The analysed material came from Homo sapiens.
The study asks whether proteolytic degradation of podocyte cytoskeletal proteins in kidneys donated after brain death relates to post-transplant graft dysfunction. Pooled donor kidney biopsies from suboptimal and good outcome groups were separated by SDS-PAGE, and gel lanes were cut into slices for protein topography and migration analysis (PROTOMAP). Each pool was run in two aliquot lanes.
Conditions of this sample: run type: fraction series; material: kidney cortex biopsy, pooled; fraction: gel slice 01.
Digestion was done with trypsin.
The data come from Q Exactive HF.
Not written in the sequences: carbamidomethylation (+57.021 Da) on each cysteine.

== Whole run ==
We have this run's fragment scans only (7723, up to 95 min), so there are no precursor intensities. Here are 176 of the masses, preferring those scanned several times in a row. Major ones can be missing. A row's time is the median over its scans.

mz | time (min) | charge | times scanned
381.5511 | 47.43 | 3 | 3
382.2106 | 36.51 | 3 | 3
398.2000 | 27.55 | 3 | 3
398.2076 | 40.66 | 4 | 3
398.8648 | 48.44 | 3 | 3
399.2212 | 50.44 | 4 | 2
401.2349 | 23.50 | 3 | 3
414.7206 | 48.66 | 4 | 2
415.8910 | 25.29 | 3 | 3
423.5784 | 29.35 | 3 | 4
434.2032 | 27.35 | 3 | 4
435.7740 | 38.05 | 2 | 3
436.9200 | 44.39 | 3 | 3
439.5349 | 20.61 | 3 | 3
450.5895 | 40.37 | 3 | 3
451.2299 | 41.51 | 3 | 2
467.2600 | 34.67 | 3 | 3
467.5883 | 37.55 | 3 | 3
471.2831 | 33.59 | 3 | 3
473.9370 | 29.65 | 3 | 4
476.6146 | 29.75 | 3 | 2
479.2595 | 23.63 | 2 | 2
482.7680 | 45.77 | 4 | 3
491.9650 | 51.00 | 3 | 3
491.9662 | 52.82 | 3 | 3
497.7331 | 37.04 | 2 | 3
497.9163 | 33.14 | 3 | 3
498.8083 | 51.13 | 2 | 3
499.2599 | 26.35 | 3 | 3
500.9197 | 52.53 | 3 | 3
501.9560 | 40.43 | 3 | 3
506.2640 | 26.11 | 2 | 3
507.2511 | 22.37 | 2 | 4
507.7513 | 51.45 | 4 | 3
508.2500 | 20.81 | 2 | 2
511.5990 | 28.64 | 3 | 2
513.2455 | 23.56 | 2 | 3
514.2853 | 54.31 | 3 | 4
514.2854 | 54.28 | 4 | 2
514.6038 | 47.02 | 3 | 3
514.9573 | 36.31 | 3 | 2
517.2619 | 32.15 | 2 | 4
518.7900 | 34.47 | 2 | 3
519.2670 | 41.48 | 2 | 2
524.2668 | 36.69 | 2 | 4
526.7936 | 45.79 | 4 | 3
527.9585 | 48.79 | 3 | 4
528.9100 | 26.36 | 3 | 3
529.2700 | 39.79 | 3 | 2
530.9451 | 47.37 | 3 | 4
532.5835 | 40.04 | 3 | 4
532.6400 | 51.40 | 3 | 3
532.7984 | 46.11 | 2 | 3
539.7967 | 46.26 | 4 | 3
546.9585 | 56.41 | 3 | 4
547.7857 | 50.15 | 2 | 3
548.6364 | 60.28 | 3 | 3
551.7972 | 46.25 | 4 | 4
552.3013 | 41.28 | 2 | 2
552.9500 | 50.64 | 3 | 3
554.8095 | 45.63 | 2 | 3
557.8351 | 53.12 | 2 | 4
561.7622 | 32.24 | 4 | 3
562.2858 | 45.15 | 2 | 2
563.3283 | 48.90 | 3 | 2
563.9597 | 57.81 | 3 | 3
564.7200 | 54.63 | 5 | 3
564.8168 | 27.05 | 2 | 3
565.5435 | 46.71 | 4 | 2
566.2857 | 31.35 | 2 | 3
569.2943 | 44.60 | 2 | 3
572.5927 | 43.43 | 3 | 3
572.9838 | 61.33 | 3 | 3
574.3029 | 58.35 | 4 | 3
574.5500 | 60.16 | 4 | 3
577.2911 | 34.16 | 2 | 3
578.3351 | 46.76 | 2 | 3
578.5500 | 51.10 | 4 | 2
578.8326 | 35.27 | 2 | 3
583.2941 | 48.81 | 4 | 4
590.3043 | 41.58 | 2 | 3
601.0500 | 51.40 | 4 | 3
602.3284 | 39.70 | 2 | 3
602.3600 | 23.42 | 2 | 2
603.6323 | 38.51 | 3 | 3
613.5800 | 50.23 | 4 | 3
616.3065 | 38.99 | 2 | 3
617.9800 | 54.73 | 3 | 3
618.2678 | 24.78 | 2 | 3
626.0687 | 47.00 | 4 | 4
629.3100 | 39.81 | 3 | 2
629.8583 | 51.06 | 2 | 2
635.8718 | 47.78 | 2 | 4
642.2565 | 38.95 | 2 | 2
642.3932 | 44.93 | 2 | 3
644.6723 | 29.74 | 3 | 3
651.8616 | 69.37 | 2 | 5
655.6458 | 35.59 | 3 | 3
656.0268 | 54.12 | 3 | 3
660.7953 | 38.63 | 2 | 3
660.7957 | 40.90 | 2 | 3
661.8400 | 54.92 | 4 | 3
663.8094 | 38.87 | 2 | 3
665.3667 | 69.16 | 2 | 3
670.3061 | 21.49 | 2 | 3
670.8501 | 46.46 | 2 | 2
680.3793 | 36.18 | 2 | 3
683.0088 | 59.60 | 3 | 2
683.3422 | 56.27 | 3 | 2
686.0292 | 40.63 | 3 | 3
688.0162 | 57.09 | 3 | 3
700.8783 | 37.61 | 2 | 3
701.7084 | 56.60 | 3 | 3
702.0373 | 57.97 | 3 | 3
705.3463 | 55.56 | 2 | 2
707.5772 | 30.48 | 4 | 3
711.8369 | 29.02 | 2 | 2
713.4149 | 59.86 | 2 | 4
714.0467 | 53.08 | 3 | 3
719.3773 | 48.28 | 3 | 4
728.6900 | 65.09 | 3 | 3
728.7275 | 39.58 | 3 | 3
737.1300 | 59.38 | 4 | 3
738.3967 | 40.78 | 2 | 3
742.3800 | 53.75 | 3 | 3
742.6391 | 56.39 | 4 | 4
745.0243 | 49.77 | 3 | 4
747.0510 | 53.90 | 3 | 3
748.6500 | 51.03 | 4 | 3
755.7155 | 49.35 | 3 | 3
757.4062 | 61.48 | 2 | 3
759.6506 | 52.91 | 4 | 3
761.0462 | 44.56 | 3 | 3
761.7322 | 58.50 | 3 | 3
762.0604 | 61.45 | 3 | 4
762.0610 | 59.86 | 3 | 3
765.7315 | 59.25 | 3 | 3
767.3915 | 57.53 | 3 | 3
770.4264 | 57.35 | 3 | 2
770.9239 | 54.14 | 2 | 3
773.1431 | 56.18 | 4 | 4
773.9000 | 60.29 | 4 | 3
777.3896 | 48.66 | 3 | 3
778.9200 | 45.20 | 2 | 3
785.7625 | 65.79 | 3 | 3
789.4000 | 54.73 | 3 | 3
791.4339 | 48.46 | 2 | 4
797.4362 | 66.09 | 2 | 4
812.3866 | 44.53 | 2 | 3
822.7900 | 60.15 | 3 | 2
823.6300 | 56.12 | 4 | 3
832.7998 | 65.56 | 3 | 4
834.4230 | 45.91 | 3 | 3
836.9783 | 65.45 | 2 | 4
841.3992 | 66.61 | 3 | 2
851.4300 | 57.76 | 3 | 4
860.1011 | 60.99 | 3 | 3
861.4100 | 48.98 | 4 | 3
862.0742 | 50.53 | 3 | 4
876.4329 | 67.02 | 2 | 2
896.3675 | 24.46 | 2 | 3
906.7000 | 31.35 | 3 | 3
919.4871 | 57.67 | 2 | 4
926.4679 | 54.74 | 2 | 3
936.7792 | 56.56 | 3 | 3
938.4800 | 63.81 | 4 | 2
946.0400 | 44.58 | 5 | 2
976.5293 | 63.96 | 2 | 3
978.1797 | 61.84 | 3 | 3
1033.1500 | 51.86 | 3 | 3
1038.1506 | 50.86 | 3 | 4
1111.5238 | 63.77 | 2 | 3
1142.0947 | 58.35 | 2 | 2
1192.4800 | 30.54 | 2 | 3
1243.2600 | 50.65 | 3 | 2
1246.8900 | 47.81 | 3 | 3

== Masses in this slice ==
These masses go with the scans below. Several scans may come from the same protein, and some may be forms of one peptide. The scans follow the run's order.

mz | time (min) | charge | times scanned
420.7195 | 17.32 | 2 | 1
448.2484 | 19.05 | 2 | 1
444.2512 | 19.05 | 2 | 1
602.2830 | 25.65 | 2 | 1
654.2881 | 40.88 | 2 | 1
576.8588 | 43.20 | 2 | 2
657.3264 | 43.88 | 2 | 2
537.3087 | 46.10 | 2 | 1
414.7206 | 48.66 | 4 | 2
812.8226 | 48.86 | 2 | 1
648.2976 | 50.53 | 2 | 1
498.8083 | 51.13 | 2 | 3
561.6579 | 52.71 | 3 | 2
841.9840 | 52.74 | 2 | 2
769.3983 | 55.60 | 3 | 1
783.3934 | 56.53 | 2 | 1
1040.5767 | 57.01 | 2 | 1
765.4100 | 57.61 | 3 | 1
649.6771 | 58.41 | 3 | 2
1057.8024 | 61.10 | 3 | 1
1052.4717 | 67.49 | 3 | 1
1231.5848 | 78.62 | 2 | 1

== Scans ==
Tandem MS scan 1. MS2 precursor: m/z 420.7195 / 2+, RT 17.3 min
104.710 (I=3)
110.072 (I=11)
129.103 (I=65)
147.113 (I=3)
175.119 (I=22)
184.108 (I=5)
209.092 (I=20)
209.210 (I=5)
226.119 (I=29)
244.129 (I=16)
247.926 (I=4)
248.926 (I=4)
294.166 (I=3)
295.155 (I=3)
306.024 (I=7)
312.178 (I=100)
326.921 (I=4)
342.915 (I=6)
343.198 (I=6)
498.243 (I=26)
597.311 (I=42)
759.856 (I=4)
Top hit: DKVADHR (75%)
Source protein: Laminin subunit gamma-1 (LAMC1, P11047), if the peptide is right
What each peak is:
mz,ion
175.12,y1
312.18,y2
498.24,y4
597.31,y5
244.13,b2
343.20,b3
294.17,y2-H2O
295.16,y2-NH3
226.12,b2-H2O
110.07,H immonium

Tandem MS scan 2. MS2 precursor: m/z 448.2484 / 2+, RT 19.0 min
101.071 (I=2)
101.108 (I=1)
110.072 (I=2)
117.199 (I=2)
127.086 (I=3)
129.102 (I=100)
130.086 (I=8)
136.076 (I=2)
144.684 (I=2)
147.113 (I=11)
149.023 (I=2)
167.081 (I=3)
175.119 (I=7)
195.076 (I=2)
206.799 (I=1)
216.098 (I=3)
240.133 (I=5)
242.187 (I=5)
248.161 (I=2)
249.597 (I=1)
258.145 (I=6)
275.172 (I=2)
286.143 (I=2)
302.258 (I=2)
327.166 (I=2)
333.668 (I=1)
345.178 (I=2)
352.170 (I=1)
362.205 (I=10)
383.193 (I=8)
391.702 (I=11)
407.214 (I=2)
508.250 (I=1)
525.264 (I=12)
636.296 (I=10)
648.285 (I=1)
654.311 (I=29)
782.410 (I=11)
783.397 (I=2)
Top hit: LKEYSQK (99%)
Source protein: E3 ubiquitin-protein ligase UBR4 (UBR4, Q5T4S7)
What each peak is:
mz,ion
147.11,y1
275.17,y2
362.21,y3
525.26,y4
654.31,y5
782.41,y6
391.70,y6 2+
242.19,b2
129.10,y1-H2O
130.09,y1-NH3
258.15,y2-NH3
345.18,y3-NH3
508.25,y4-NH3
636.30,y5-H2O
383.19,y6-NH3 2+
216.10,int SQ
101.07,Q immonium
101.11,K immonium
136.08,Y immonium

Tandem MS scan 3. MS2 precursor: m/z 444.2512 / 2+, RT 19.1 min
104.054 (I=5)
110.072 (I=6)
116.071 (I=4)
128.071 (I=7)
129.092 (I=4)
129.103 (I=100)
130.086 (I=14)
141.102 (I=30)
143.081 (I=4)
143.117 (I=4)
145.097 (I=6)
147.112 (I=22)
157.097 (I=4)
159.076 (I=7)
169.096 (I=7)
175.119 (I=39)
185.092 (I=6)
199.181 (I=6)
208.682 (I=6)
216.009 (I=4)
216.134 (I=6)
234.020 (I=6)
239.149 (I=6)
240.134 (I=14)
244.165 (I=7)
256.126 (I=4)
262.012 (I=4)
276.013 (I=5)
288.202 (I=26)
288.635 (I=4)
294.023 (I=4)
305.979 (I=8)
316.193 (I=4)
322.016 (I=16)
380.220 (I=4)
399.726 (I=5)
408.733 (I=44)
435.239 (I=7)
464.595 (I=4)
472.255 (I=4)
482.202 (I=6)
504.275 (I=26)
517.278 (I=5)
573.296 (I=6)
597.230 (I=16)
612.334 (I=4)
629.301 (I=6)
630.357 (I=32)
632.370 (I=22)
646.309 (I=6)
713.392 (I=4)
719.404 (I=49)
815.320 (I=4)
Top hit: APSKSELR (99%)
Source protein: E3 ubiquitin-protein ligase UBR4 (UBR4, Q5T4S7)
What each peak is:
mz,ion
175.12,y1
288.20,y2
504.28,y4
632.37,y5
719.40,y6
408.73,y7 2+
169.10,b2
256.13,b3
713.39,b7
399.73,y7-H2O 2+
141.10,a2
435.24,precursor-H2O 2+
157.10,int PS-CO
185.09,int PS
216.13,int SK

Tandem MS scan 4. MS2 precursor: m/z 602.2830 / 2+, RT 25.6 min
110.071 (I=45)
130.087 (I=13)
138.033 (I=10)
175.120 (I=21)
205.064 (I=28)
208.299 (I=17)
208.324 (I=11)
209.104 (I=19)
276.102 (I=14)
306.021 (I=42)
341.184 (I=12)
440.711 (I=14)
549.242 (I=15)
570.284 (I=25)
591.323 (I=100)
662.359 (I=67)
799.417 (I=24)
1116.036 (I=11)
Top hit: GM(ox)AEHAPATFR (99%)
Source protein: N-acetyltransferase 8 (NAT8, Q9UHE5) (or a close relative)
What each peak is:
mz,ion
175.12,y1
591.32,y5
662.36,y6
799.42,y7
205.06,b2
276.10,b3
549.24,b6-CH4SO
570.28,precursor-CH4SO 2+
209.10,int HA
341.18,int APAT
110.07,H immonium

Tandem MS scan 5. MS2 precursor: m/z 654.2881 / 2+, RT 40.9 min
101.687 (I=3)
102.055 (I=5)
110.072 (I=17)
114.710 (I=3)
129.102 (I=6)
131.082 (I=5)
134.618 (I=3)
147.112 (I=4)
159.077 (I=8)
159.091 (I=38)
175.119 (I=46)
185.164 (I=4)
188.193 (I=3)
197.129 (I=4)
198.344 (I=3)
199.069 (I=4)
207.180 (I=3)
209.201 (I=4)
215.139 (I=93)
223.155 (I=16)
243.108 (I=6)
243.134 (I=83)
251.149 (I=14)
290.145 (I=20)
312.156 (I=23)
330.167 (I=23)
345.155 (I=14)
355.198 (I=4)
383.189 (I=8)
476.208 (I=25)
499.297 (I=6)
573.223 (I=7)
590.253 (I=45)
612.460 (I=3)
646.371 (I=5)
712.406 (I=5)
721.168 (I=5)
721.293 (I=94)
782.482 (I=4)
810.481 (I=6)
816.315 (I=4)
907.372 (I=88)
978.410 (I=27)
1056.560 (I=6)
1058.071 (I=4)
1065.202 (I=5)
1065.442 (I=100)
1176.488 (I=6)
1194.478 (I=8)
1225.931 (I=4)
Top hit: IESAWMNGEDR (99%)
Source protein: Low-density lipoprotein receptor-related protein 2 (LRP2, P98164)
What each peak is:
mz,ion
175.12,y1
290.15,y2
476.21,y4
590.25,y5
721.29,y6
907.37,y7
978.41,y8
1065.44,y9
1194.48,y10
243.13,b2
330.17,b3
573.22,y5-NH3
312.16,b3-H2O
383.19,b4-H2O
215.14,a2
131.08,int SA-CO
159.08,int SA
345.16,int SAW
102.06,E immonium
159.09,W immonium

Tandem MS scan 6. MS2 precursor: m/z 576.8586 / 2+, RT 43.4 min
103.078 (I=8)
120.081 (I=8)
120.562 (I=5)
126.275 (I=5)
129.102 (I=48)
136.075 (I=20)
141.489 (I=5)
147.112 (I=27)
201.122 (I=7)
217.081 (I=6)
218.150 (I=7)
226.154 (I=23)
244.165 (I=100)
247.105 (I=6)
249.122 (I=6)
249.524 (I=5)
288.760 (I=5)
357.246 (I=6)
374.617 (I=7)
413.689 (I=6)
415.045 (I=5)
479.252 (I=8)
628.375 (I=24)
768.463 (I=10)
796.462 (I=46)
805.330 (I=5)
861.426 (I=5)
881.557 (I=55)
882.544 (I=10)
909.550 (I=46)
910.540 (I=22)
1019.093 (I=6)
Top hit: RTGSLLPALPK (90%)
Source protein: Low-density lipoprotein receptor-related protein 2 (LRP2, P98164)
What each peak is:
mz,ion
147.11,y1
244.17,y2
357.25,y3
628.38,b6
796.46,b8
909.55,b9
129.10,y1-H2O
226.15,y2-H2O
881.56,a9
201.12,int SL

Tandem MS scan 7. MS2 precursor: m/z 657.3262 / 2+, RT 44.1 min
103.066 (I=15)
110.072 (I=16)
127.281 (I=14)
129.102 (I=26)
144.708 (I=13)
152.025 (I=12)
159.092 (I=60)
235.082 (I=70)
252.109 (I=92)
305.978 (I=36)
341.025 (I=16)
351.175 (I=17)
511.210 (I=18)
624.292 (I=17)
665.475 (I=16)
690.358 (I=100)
Top hit: NHVCIPPYWK (90%)
Source protein: Low-density lipoprotein receptor-related protein 2 (LRP2, P98164)
What each peak is:
mz,ion
690.36,y5
252.11,b2
351.18,b3
511.21,b4
624.29,b5
129.10,y1-H2O
235.08,b2-NH3
110.07,H immonium
159.09,W immonium

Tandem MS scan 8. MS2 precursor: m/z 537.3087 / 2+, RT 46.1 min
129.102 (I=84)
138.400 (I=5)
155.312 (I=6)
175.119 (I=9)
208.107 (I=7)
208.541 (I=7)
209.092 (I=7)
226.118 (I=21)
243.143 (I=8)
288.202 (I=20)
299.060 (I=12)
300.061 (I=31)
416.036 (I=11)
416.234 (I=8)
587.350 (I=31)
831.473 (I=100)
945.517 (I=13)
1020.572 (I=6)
Top hit: KNPFGIEIR (99%)
Source protein: Maltase-glucoamylase (MGAM, O43451)
What each peak is:
mz,ion
175.12,y1
288.20,y2
587.35,y5
831.47,y7
416.23,y7 2+
945.52,y8
243.14,b2
226.12,b2-NH3

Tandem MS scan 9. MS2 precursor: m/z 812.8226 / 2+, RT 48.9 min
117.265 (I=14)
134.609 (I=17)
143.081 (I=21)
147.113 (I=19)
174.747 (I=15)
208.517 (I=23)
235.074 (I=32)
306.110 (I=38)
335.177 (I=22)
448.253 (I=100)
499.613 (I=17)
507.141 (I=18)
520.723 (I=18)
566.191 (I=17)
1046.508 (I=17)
Top hit: SM(ox)AMSEDFVM(ox)EMGK (50%); else SM(ox)AM(ox)SEDFVMEMGK (30%); else SM(ox)AMSEDFVMEM(ox)GK (5%)
Localization is not certain.
Source protein: Low-density lipoprotein receptor-related protein 2 (LRP2, P98164)
What each peak is under the best match:
mz,ion
147.11,y1
335.18,y3
235.07,b2
306.11,b3

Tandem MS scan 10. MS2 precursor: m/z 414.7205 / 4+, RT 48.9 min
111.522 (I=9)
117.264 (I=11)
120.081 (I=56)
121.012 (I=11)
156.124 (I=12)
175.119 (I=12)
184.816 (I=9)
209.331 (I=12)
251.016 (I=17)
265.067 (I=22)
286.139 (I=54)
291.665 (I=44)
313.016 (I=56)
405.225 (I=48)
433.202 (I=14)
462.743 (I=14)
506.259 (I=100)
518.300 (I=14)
Top hit: LDGLFVSDLNGGHRR (90%)
Source protein: Low-density lipoprotein receptor-related protein 2 (LRP2, P98164)
What each peak is:
mz,ion
175.12,y1
291.67,y5 2+
405.23,y7 2+
462.74,y8 2+
506.26,y9 2+
286.14,b3
120.08,F immonium

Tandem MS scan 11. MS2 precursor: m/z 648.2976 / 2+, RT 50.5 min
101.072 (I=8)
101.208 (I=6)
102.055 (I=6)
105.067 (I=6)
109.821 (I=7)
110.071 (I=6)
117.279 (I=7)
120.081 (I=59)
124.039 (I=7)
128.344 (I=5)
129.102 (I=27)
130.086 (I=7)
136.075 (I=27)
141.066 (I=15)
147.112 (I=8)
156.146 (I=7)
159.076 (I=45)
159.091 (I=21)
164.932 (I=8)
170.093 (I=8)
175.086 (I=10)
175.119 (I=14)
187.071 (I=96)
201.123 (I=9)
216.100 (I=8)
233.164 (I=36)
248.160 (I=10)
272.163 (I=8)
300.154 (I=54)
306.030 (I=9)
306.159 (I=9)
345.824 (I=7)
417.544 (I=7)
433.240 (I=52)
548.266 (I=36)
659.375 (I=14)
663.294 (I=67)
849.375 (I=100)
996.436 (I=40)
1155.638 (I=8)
Top hit: GELFWDDGQTK (95%)
Source protein: Maltase-glucoamylase (MGAM, O43451)
What each peak is:
mz,ion
147.11,y1
248.16,y2
433.24,y4
548.27,y5
663.29,y6
849.38,y7
996.44,y8
187.07,b2
300.15,b3
129.10,y1-H2O
130.09,y1-NH3
159.08,a2
272.16,a3
101.07,Q immonium
102.06,E immonium
120.08,F immonium
159.09,W immonium

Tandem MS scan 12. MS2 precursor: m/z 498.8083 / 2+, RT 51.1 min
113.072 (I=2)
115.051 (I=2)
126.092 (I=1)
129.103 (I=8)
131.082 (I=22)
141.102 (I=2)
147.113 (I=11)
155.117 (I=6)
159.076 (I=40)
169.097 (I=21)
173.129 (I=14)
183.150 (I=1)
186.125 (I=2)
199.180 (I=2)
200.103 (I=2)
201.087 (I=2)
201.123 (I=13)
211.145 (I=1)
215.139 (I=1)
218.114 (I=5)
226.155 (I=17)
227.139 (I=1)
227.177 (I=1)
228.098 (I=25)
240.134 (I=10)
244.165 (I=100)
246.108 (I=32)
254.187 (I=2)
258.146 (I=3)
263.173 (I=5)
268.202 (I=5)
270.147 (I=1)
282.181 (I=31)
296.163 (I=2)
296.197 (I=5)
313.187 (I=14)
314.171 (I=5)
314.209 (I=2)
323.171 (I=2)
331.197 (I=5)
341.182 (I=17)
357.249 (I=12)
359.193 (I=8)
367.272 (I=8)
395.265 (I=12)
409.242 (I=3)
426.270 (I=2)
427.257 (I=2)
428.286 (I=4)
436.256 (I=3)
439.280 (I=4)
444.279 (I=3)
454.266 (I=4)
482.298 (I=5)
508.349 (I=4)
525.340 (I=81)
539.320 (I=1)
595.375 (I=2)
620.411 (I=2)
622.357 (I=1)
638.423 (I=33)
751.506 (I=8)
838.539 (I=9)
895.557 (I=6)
Relative to scan 6, this peptide measures about 156.10 Da lighter. Shared peaks include scan 6's y1, y2 and y3.
Top hit: TGSLLPALPK (99%)
Source protein: Low-density lipoprotein receptor-related protein 2 (LRP2, P98164)
What each peak is:
mz,ion
147.11,y1
244.17,y2
357.25,y3
428.29,y4
525.34,y5
263.17,y5 2+
638.42,y6
751.51,y7
838.54,y8
895.56,y9
159.08,b2
246.11,b3
359.19,b4
129.10,y1-H2O
226.16,y2-H2O
227.14,y2-NH3
439.28,y9-H2O 2+
228.10,b3-H2O
341.18,b4-H2O
454.27,b5-H2O
622.36,b7-H2O
131.08,a2
218.11,a3
331.20,a4
141.10,int PA-CO
169.10,int PA
173.13,int SL-CO
183.15,int LP-CO
199.18,int LL-CO
201.12,int SL
211.15,int LP
227.18,int LL
240.13,int GSL-H2O
258.15,int GSL
282.18,int LPA
296.20,int SLL-H2O
314.21,int SLL
395.27,int LLPA

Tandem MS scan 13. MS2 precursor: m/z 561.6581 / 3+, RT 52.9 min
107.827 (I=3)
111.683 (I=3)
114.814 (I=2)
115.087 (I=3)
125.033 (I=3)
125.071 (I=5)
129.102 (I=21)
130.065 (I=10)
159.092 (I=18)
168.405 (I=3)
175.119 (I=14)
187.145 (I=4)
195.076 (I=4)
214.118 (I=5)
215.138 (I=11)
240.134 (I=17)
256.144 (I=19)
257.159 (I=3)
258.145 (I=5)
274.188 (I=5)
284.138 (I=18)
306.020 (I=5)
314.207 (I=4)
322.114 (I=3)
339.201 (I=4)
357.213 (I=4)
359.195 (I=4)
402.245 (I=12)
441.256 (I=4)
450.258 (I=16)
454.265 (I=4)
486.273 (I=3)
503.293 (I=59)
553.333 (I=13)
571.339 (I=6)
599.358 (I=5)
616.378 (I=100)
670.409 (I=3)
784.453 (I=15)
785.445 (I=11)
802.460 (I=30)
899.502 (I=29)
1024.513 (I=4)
Top hit: EKTLVVNPWLTQVR (99%)
Source protein: Low-density lipoprotein receptor-related protein 2 (LRP2, P98164)
What each peak is:
mz,ion
175.12,y1
274.19,y2
402.25,y3
503.29,y4
616.38,y5
802.46,y6
899.50,y7
450.26,y7 2+
258.15,b2
359.20,b3
571.34,b5
670.41,b6
784.45,b7
441.26,b8 2+
257.16,y2-NH3
486.27,y4-NH3
599.36,y5-NH3
240.13,b2-H2O
454.27,b4-H2O
553.33,b5-H2O
187.15,int TL-CO
214.12,int VN
215.14,int TL
256.14,int PW-CO
284.14,int PW
314.21,int TLV
159.09,W immonium

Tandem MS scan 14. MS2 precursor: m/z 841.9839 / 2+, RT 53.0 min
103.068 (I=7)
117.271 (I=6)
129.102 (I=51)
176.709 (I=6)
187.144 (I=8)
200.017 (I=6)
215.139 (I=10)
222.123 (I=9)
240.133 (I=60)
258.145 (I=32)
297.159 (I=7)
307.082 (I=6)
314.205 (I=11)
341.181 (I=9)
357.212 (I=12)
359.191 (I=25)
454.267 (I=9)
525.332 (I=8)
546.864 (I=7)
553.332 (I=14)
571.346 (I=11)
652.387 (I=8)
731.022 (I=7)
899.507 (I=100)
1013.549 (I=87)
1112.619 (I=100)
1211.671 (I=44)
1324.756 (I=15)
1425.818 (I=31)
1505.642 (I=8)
The same neutral mass as scan 13, in a different charge state and at about the same time. Recurring here: scan 13's b2, b3, b5 and y7.
Top hit: EKTLVVNPWLTQVR (90%)
Source protein: Low-density lipoprotein receptor-related protein 2 (LRP2, P98164)
What each peak is:
mz,ion
899.51,y7
1013.55,y8
1112.62,y9
1425.82,y12
258.15,b2
359.19,b3
571.35,b5
240.13,b2-H2O
341.18,b3-H2O
454.27,b4-H2O
553.33,b5-H2O
187.14,int TL-CO
215.14,int TL
314.21,int TLV

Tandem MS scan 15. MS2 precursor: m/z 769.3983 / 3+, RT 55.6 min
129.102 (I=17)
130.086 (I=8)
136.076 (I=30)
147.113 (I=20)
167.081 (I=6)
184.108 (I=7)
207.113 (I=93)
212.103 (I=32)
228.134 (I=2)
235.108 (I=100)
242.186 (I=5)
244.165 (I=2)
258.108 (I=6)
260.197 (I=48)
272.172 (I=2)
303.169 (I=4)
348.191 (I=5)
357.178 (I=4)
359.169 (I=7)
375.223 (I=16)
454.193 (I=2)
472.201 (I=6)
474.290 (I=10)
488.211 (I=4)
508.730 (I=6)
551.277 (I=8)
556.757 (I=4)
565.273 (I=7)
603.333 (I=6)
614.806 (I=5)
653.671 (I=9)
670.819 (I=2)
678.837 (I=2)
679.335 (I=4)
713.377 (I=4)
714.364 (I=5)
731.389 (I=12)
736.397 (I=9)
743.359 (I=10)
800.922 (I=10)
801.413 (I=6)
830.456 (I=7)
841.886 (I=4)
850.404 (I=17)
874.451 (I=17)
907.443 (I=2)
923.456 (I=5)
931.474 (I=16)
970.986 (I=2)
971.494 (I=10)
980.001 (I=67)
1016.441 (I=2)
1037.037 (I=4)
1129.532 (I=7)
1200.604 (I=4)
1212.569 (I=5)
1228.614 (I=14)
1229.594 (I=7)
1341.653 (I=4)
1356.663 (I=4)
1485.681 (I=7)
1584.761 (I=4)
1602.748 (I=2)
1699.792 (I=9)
Top hit: AYIPNFESGRNNLVQEVDLK (99%)
Source protein: Low-density lipoprotein receptor-related protein 2 (LRP2, P98164)
What each peak is:
mz,ion
147.11,y1
260.20,y2
375.22,y3
474.29,y4
603.33,y5
731.39,y6
830.46,y7
736.40,y13 2+
800.92,y14 2+
874.45,y15 2+
931.47,y16 2+
980.00,y17 2+
653.67,y17 3+
235.11,b2
348.19,b3
129.10,y1-H2O
130.09,y1-NH3
242.19,y2-H2O
713.38,y6-H2O
714.36,y6-NH3
970.99,y17-H2O 2+
971.49,y17-NH3 2+
207.11,a2
184.11,int PN-CO
212.10,int PN
228.13,int NL
258.11,int QE
357.18,int VQE
359.17,int PNF
472.20,int QEVD
488.21,int PNFE
136.08,Y immonium

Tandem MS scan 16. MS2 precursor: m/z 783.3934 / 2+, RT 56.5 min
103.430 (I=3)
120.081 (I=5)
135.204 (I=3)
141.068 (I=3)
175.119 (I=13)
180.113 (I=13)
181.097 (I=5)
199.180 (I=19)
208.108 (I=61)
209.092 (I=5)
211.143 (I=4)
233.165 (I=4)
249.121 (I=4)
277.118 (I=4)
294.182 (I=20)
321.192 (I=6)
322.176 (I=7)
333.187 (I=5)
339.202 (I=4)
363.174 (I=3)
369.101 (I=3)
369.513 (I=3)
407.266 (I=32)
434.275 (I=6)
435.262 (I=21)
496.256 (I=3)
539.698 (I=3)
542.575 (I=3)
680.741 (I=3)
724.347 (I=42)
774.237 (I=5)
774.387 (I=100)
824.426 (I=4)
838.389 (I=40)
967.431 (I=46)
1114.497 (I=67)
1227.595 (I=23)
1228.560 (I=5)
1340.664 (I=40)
Top hit: QPIIFENPMYSAR (99%)
Source protein: Low-density lipoprotein receptor-related protein 2 (LRP2, P98164)
What each peak is:
mz,ion
175.12,y1
333.19,y3
496.26,y4
724.35,y6
838.39,y7
967.43,y8
1114.50,y9
1227.60,y10
1340.66,y11
339.20,b3
208.11,b2-H2O
209.09,b2-NH3
321.19,b3-H2O
322.18,b3-NH3
434.28,b4-H2O
435.26,b4-NH3
824.43,b7-H2O
774.39,precursor-H2O 2+
211.14,int PI
249.12,int FE-CO
277.12,int FE
120.08,F immonium

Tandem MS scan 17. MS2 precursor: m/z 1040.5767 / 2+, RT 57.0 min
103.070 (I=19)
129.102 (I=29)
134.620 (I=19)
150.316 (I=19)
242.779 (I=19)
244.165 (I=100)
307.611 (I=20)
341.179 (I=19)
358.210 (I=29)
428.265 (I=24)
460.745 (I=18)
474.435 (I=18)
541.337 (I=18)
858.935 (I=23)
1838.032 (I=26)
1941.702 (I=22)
Top hit: KWLISTDLDQPAAIAVNPK (60%)
Source protein: Low-density lipoprotein receptor-related protein 2 (LRP2, P98164), if the peptide is right
What each peak is:
mz,ion
244.17,y2
358.21,y3
428.27,b3
129.10,y1-H2O
341.18,y3-NH3

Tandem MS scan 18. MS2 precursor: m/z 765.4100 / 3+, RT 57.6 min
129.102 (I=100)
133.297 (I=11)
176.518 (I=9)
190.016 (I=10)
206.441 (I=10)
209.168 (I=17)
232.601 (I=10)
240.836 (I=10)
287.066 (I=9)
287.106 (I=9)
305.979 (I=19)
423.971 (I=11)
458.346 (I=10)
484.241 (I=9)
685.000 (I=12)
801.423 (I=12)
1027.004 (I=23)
Top hit: KKIHNANPELTDGQIQAM(ox)LR at M+1 (30%); else KKIHNANP(ox)ELTDGQIQAMLR at M+1 (10%)
Localization is not certain.
Source protein: Acetyl-CoA carboxylase 1 (ACACA, Q13085), if the peptide is right
What each peak is under the best match:
mz,ion
129.10,b2 2+

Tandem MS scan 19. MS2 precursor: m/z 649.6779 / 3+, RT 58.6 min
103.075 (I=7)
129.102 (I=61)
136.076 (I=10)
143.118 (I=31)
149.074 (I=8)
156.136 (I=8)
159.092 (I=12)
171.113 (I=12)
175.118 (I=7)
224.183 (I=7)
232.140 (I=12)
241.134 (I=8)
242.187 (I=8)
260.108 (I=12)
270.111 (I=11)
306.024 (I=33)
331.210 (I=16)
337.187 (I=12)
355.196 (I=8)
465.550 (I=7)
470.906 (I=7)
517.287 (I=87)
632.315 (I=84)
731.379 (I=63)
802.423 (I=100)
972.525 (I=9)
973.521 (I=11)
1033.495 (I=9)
Top hit: LKYVMQPDGIAVDWVGR (99%)
Source protein: Low-density lipoprotein receptor-related protein 2 (LRP2, P98164)
What each peak is:
mz,ion
175.12,y1
232.14,y2
331.21,y3
517.29,y4
632.32,y5
731.38,y6
802.42,y7
972.53,y9
242.19,b2
143.12,int GI-CO
171.11,int GI
260.11,int MQ
136.08,Y immonium
159.09,W immonium

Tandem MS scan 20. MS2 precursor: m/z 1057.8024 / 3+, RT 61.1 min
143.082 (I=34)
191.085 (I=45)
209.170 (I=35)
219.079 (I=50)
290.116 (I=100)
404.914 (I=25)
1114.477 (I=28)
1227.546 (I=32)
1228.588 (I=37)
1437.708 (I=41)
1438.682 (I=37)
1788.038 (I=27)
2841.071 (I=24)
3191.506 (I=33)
Top hit: SMAMSEDFVM(ox)EM(ox)GKQPIIFENPMYSAR (35%); else SMAM(ox)SEDFVM(ox)EMGKQPIIFENPMYSAR (10%); else SMAM(ox)SEDFVMEM(ox)GKQPIIFENPMYSAR (10%)
Localization is not certain.
Source protein: Low-density lipoprotein receptor-related protein 2 (LRP2, P98164), if the peptide is right
What each peak is under the best match:
mz,ion
1114.48,y9
1437.71,y12
219.08,b2
290.12,b3
191.09,a2

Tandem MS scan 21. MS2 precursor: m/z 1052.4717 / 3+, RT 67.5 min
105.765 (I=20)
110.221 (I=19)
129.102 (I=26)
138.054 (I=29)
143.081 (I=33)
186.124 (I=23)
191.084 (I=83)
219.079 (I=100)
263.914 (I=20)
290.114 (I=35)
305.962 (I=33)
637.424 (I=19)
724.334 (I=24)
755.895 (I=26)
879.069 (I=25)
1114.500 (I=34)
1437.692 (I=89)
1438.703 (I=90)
Top hit: SMAMSEDFVM(ox)EMGKQPIIFENPMYSAR (25%); else SMAMSEDFVMEM(ox)GKQPIIFENPMYSAR (20%); else SMAM(ox)SEDFVMEMGKQPIIFENPMYSAR (10%)
Localization is not certain.
Source protein: Low-density lipoprotein receptor-related protein 2 (LRP2, P98164), if the peptide is right
What each peak is under the best match:
mz,ion
724.33,y6
1114.50,y9
1437.69,y12
219.08,b2
290.11,b3
191.08,a2
186.12,int GK
1438.70,y12 13C

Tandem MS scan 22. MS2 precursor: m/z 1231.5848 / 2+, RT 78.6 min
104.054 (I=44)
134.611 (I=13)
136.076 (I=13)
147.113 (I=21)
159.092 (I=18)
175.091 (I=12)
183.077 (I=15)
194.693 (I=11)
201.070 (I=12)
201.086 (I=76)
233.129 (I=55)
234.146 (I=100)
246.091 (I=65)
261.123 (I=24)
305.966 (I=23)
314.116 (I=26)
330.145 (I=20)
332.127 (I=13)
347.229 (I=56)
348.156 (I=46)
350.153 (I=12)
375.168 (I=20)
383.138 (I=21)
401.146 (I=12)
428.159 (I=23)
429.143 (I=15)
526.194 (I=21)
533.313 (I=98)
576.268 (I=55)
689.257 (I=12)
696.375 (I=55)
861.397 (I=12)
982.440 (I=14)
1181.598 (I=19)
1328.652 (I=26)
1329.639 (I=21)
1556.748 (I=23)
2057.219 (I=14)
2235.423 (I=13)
Top hit: EAMNPYSLDIFEDQLYWISK (99%)
Source protein: Low-density lipoprotein receptor-related protein 2 (LRP2, P98164)
What each peak is:
mz,ion
147.11,y1
234.15,y2
347.23,y3
533.31,y4
696.38,y5
1181.60,y9
1328.65,y10
1556.75,y12
201.09,b2
332.13,b3
183.08,b2-H2O
314.12,b3-H2O
428.16,b4-H2O
429.14,b4-NH3
526.19,b5-NH3
689.26,b6-NH3
233.13,int PY-CO
246.09,int MN
261.12,int PY
330.15,int PYS-H2O
348.16,int PYS
350.15,int YW
375.17,int NPY
576.27,int PYSLD
104.05,M immonium
136.08,Y immonium
159.09,W immonium

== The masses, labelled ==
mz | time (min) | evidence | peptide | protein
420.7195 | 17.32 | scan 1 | DKVADHR (uncertain) | LAMC1, if the peptide is right
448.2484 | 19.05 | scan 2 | LKEYSQK | UBR4
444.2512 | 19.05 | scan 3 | APSKSELR | UBR4
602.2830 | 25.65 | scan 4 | GM(ox)AEHAPATFR | NAT8 (or a close relative)
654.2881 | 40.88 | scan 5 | IESAWMNGEDR | LRP2
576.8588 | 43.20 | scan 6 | RTGSLLPALPK | LRP2
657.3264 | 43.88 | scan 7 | NHVCIPPYWK | LRP2
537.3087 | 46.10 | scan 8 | KNPFGIEIR | MGAM
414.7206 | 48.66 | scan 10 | LDGLFVSDLNGGHRR | LRP2
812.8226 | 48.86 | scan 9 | SM(ox)AMSEDFVM(ox)EMGK (site uncertain) | LRP2
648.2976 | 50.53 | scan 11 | GELFWDDGQTK | MGAM
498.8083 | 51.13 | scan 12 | TGSLLPALPK | LRP2
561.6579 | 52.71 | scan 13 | EKTLVVNPWLTQVR | LRP2
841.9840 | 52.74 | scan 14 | EKTLVVNPWLTQVR | LRP2
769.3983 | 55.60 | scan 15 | AYIPNFESGRNNLVQEVDLK | LRP2
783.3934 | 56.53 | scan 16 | QPIIFENPMYSAR | LRP2
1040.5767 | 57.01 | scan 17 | KWLISTDLDQPAAIAVNPK (uncertain) | LRP2, if the peptide is right
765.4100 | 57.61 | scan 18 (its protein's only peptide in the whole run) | KKIHNANPELTDGQIQAM(ox)LR at M+1 (only a guess) | ACACA, if the peptide is right (rests on one peptide)
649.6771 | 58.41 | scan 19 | LKYVMQPDGIAVDWVGR | LRP2
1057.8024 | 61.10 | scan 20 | SMAMSEDFVM(ox)EM(ox)GKQPIIFENPMYSAR (only a guess) | LRP2, if the peptide is right
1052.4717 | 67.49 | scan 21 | SMAMSEDFVM(ox)EMGKQPIIFENPMYSAR (only a guess) | LRP2, if the peptide is right
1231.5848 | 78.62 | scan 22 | EAMNPYSLDIFEDQLYWISK | LRP2

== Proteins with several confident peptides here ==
- Scans 2 and 3: 2 peptides of E3 ubiquitin-protein ligase UBR4 (UBR4, Q5T4S7). These scans cover residues 3486-3492 and 4086-4093 of its 5183 residues.
- Scans 5, 6, 7, 9, 10, 12, 13, 14, 15, 16, 19 and 22: 11 peptides of Low-density lipoprotein receptor-related protein 2 (LRP2, P98164). These scans cover residues 3291-3305, 3851-3860, 4118-4154, 4210-4220, 4270-4289, 4306-4319, 4450-4460 and 4503-4529 of its 4655 residues. Scans 17, 20 and 21 may belong here too.
- Scans 8 and 11: 2 peptides of Maltase-glucoamylase (MGAM, O43451). These scans cover residues 1089-1097 and 1748-1758 of its 2753 residues.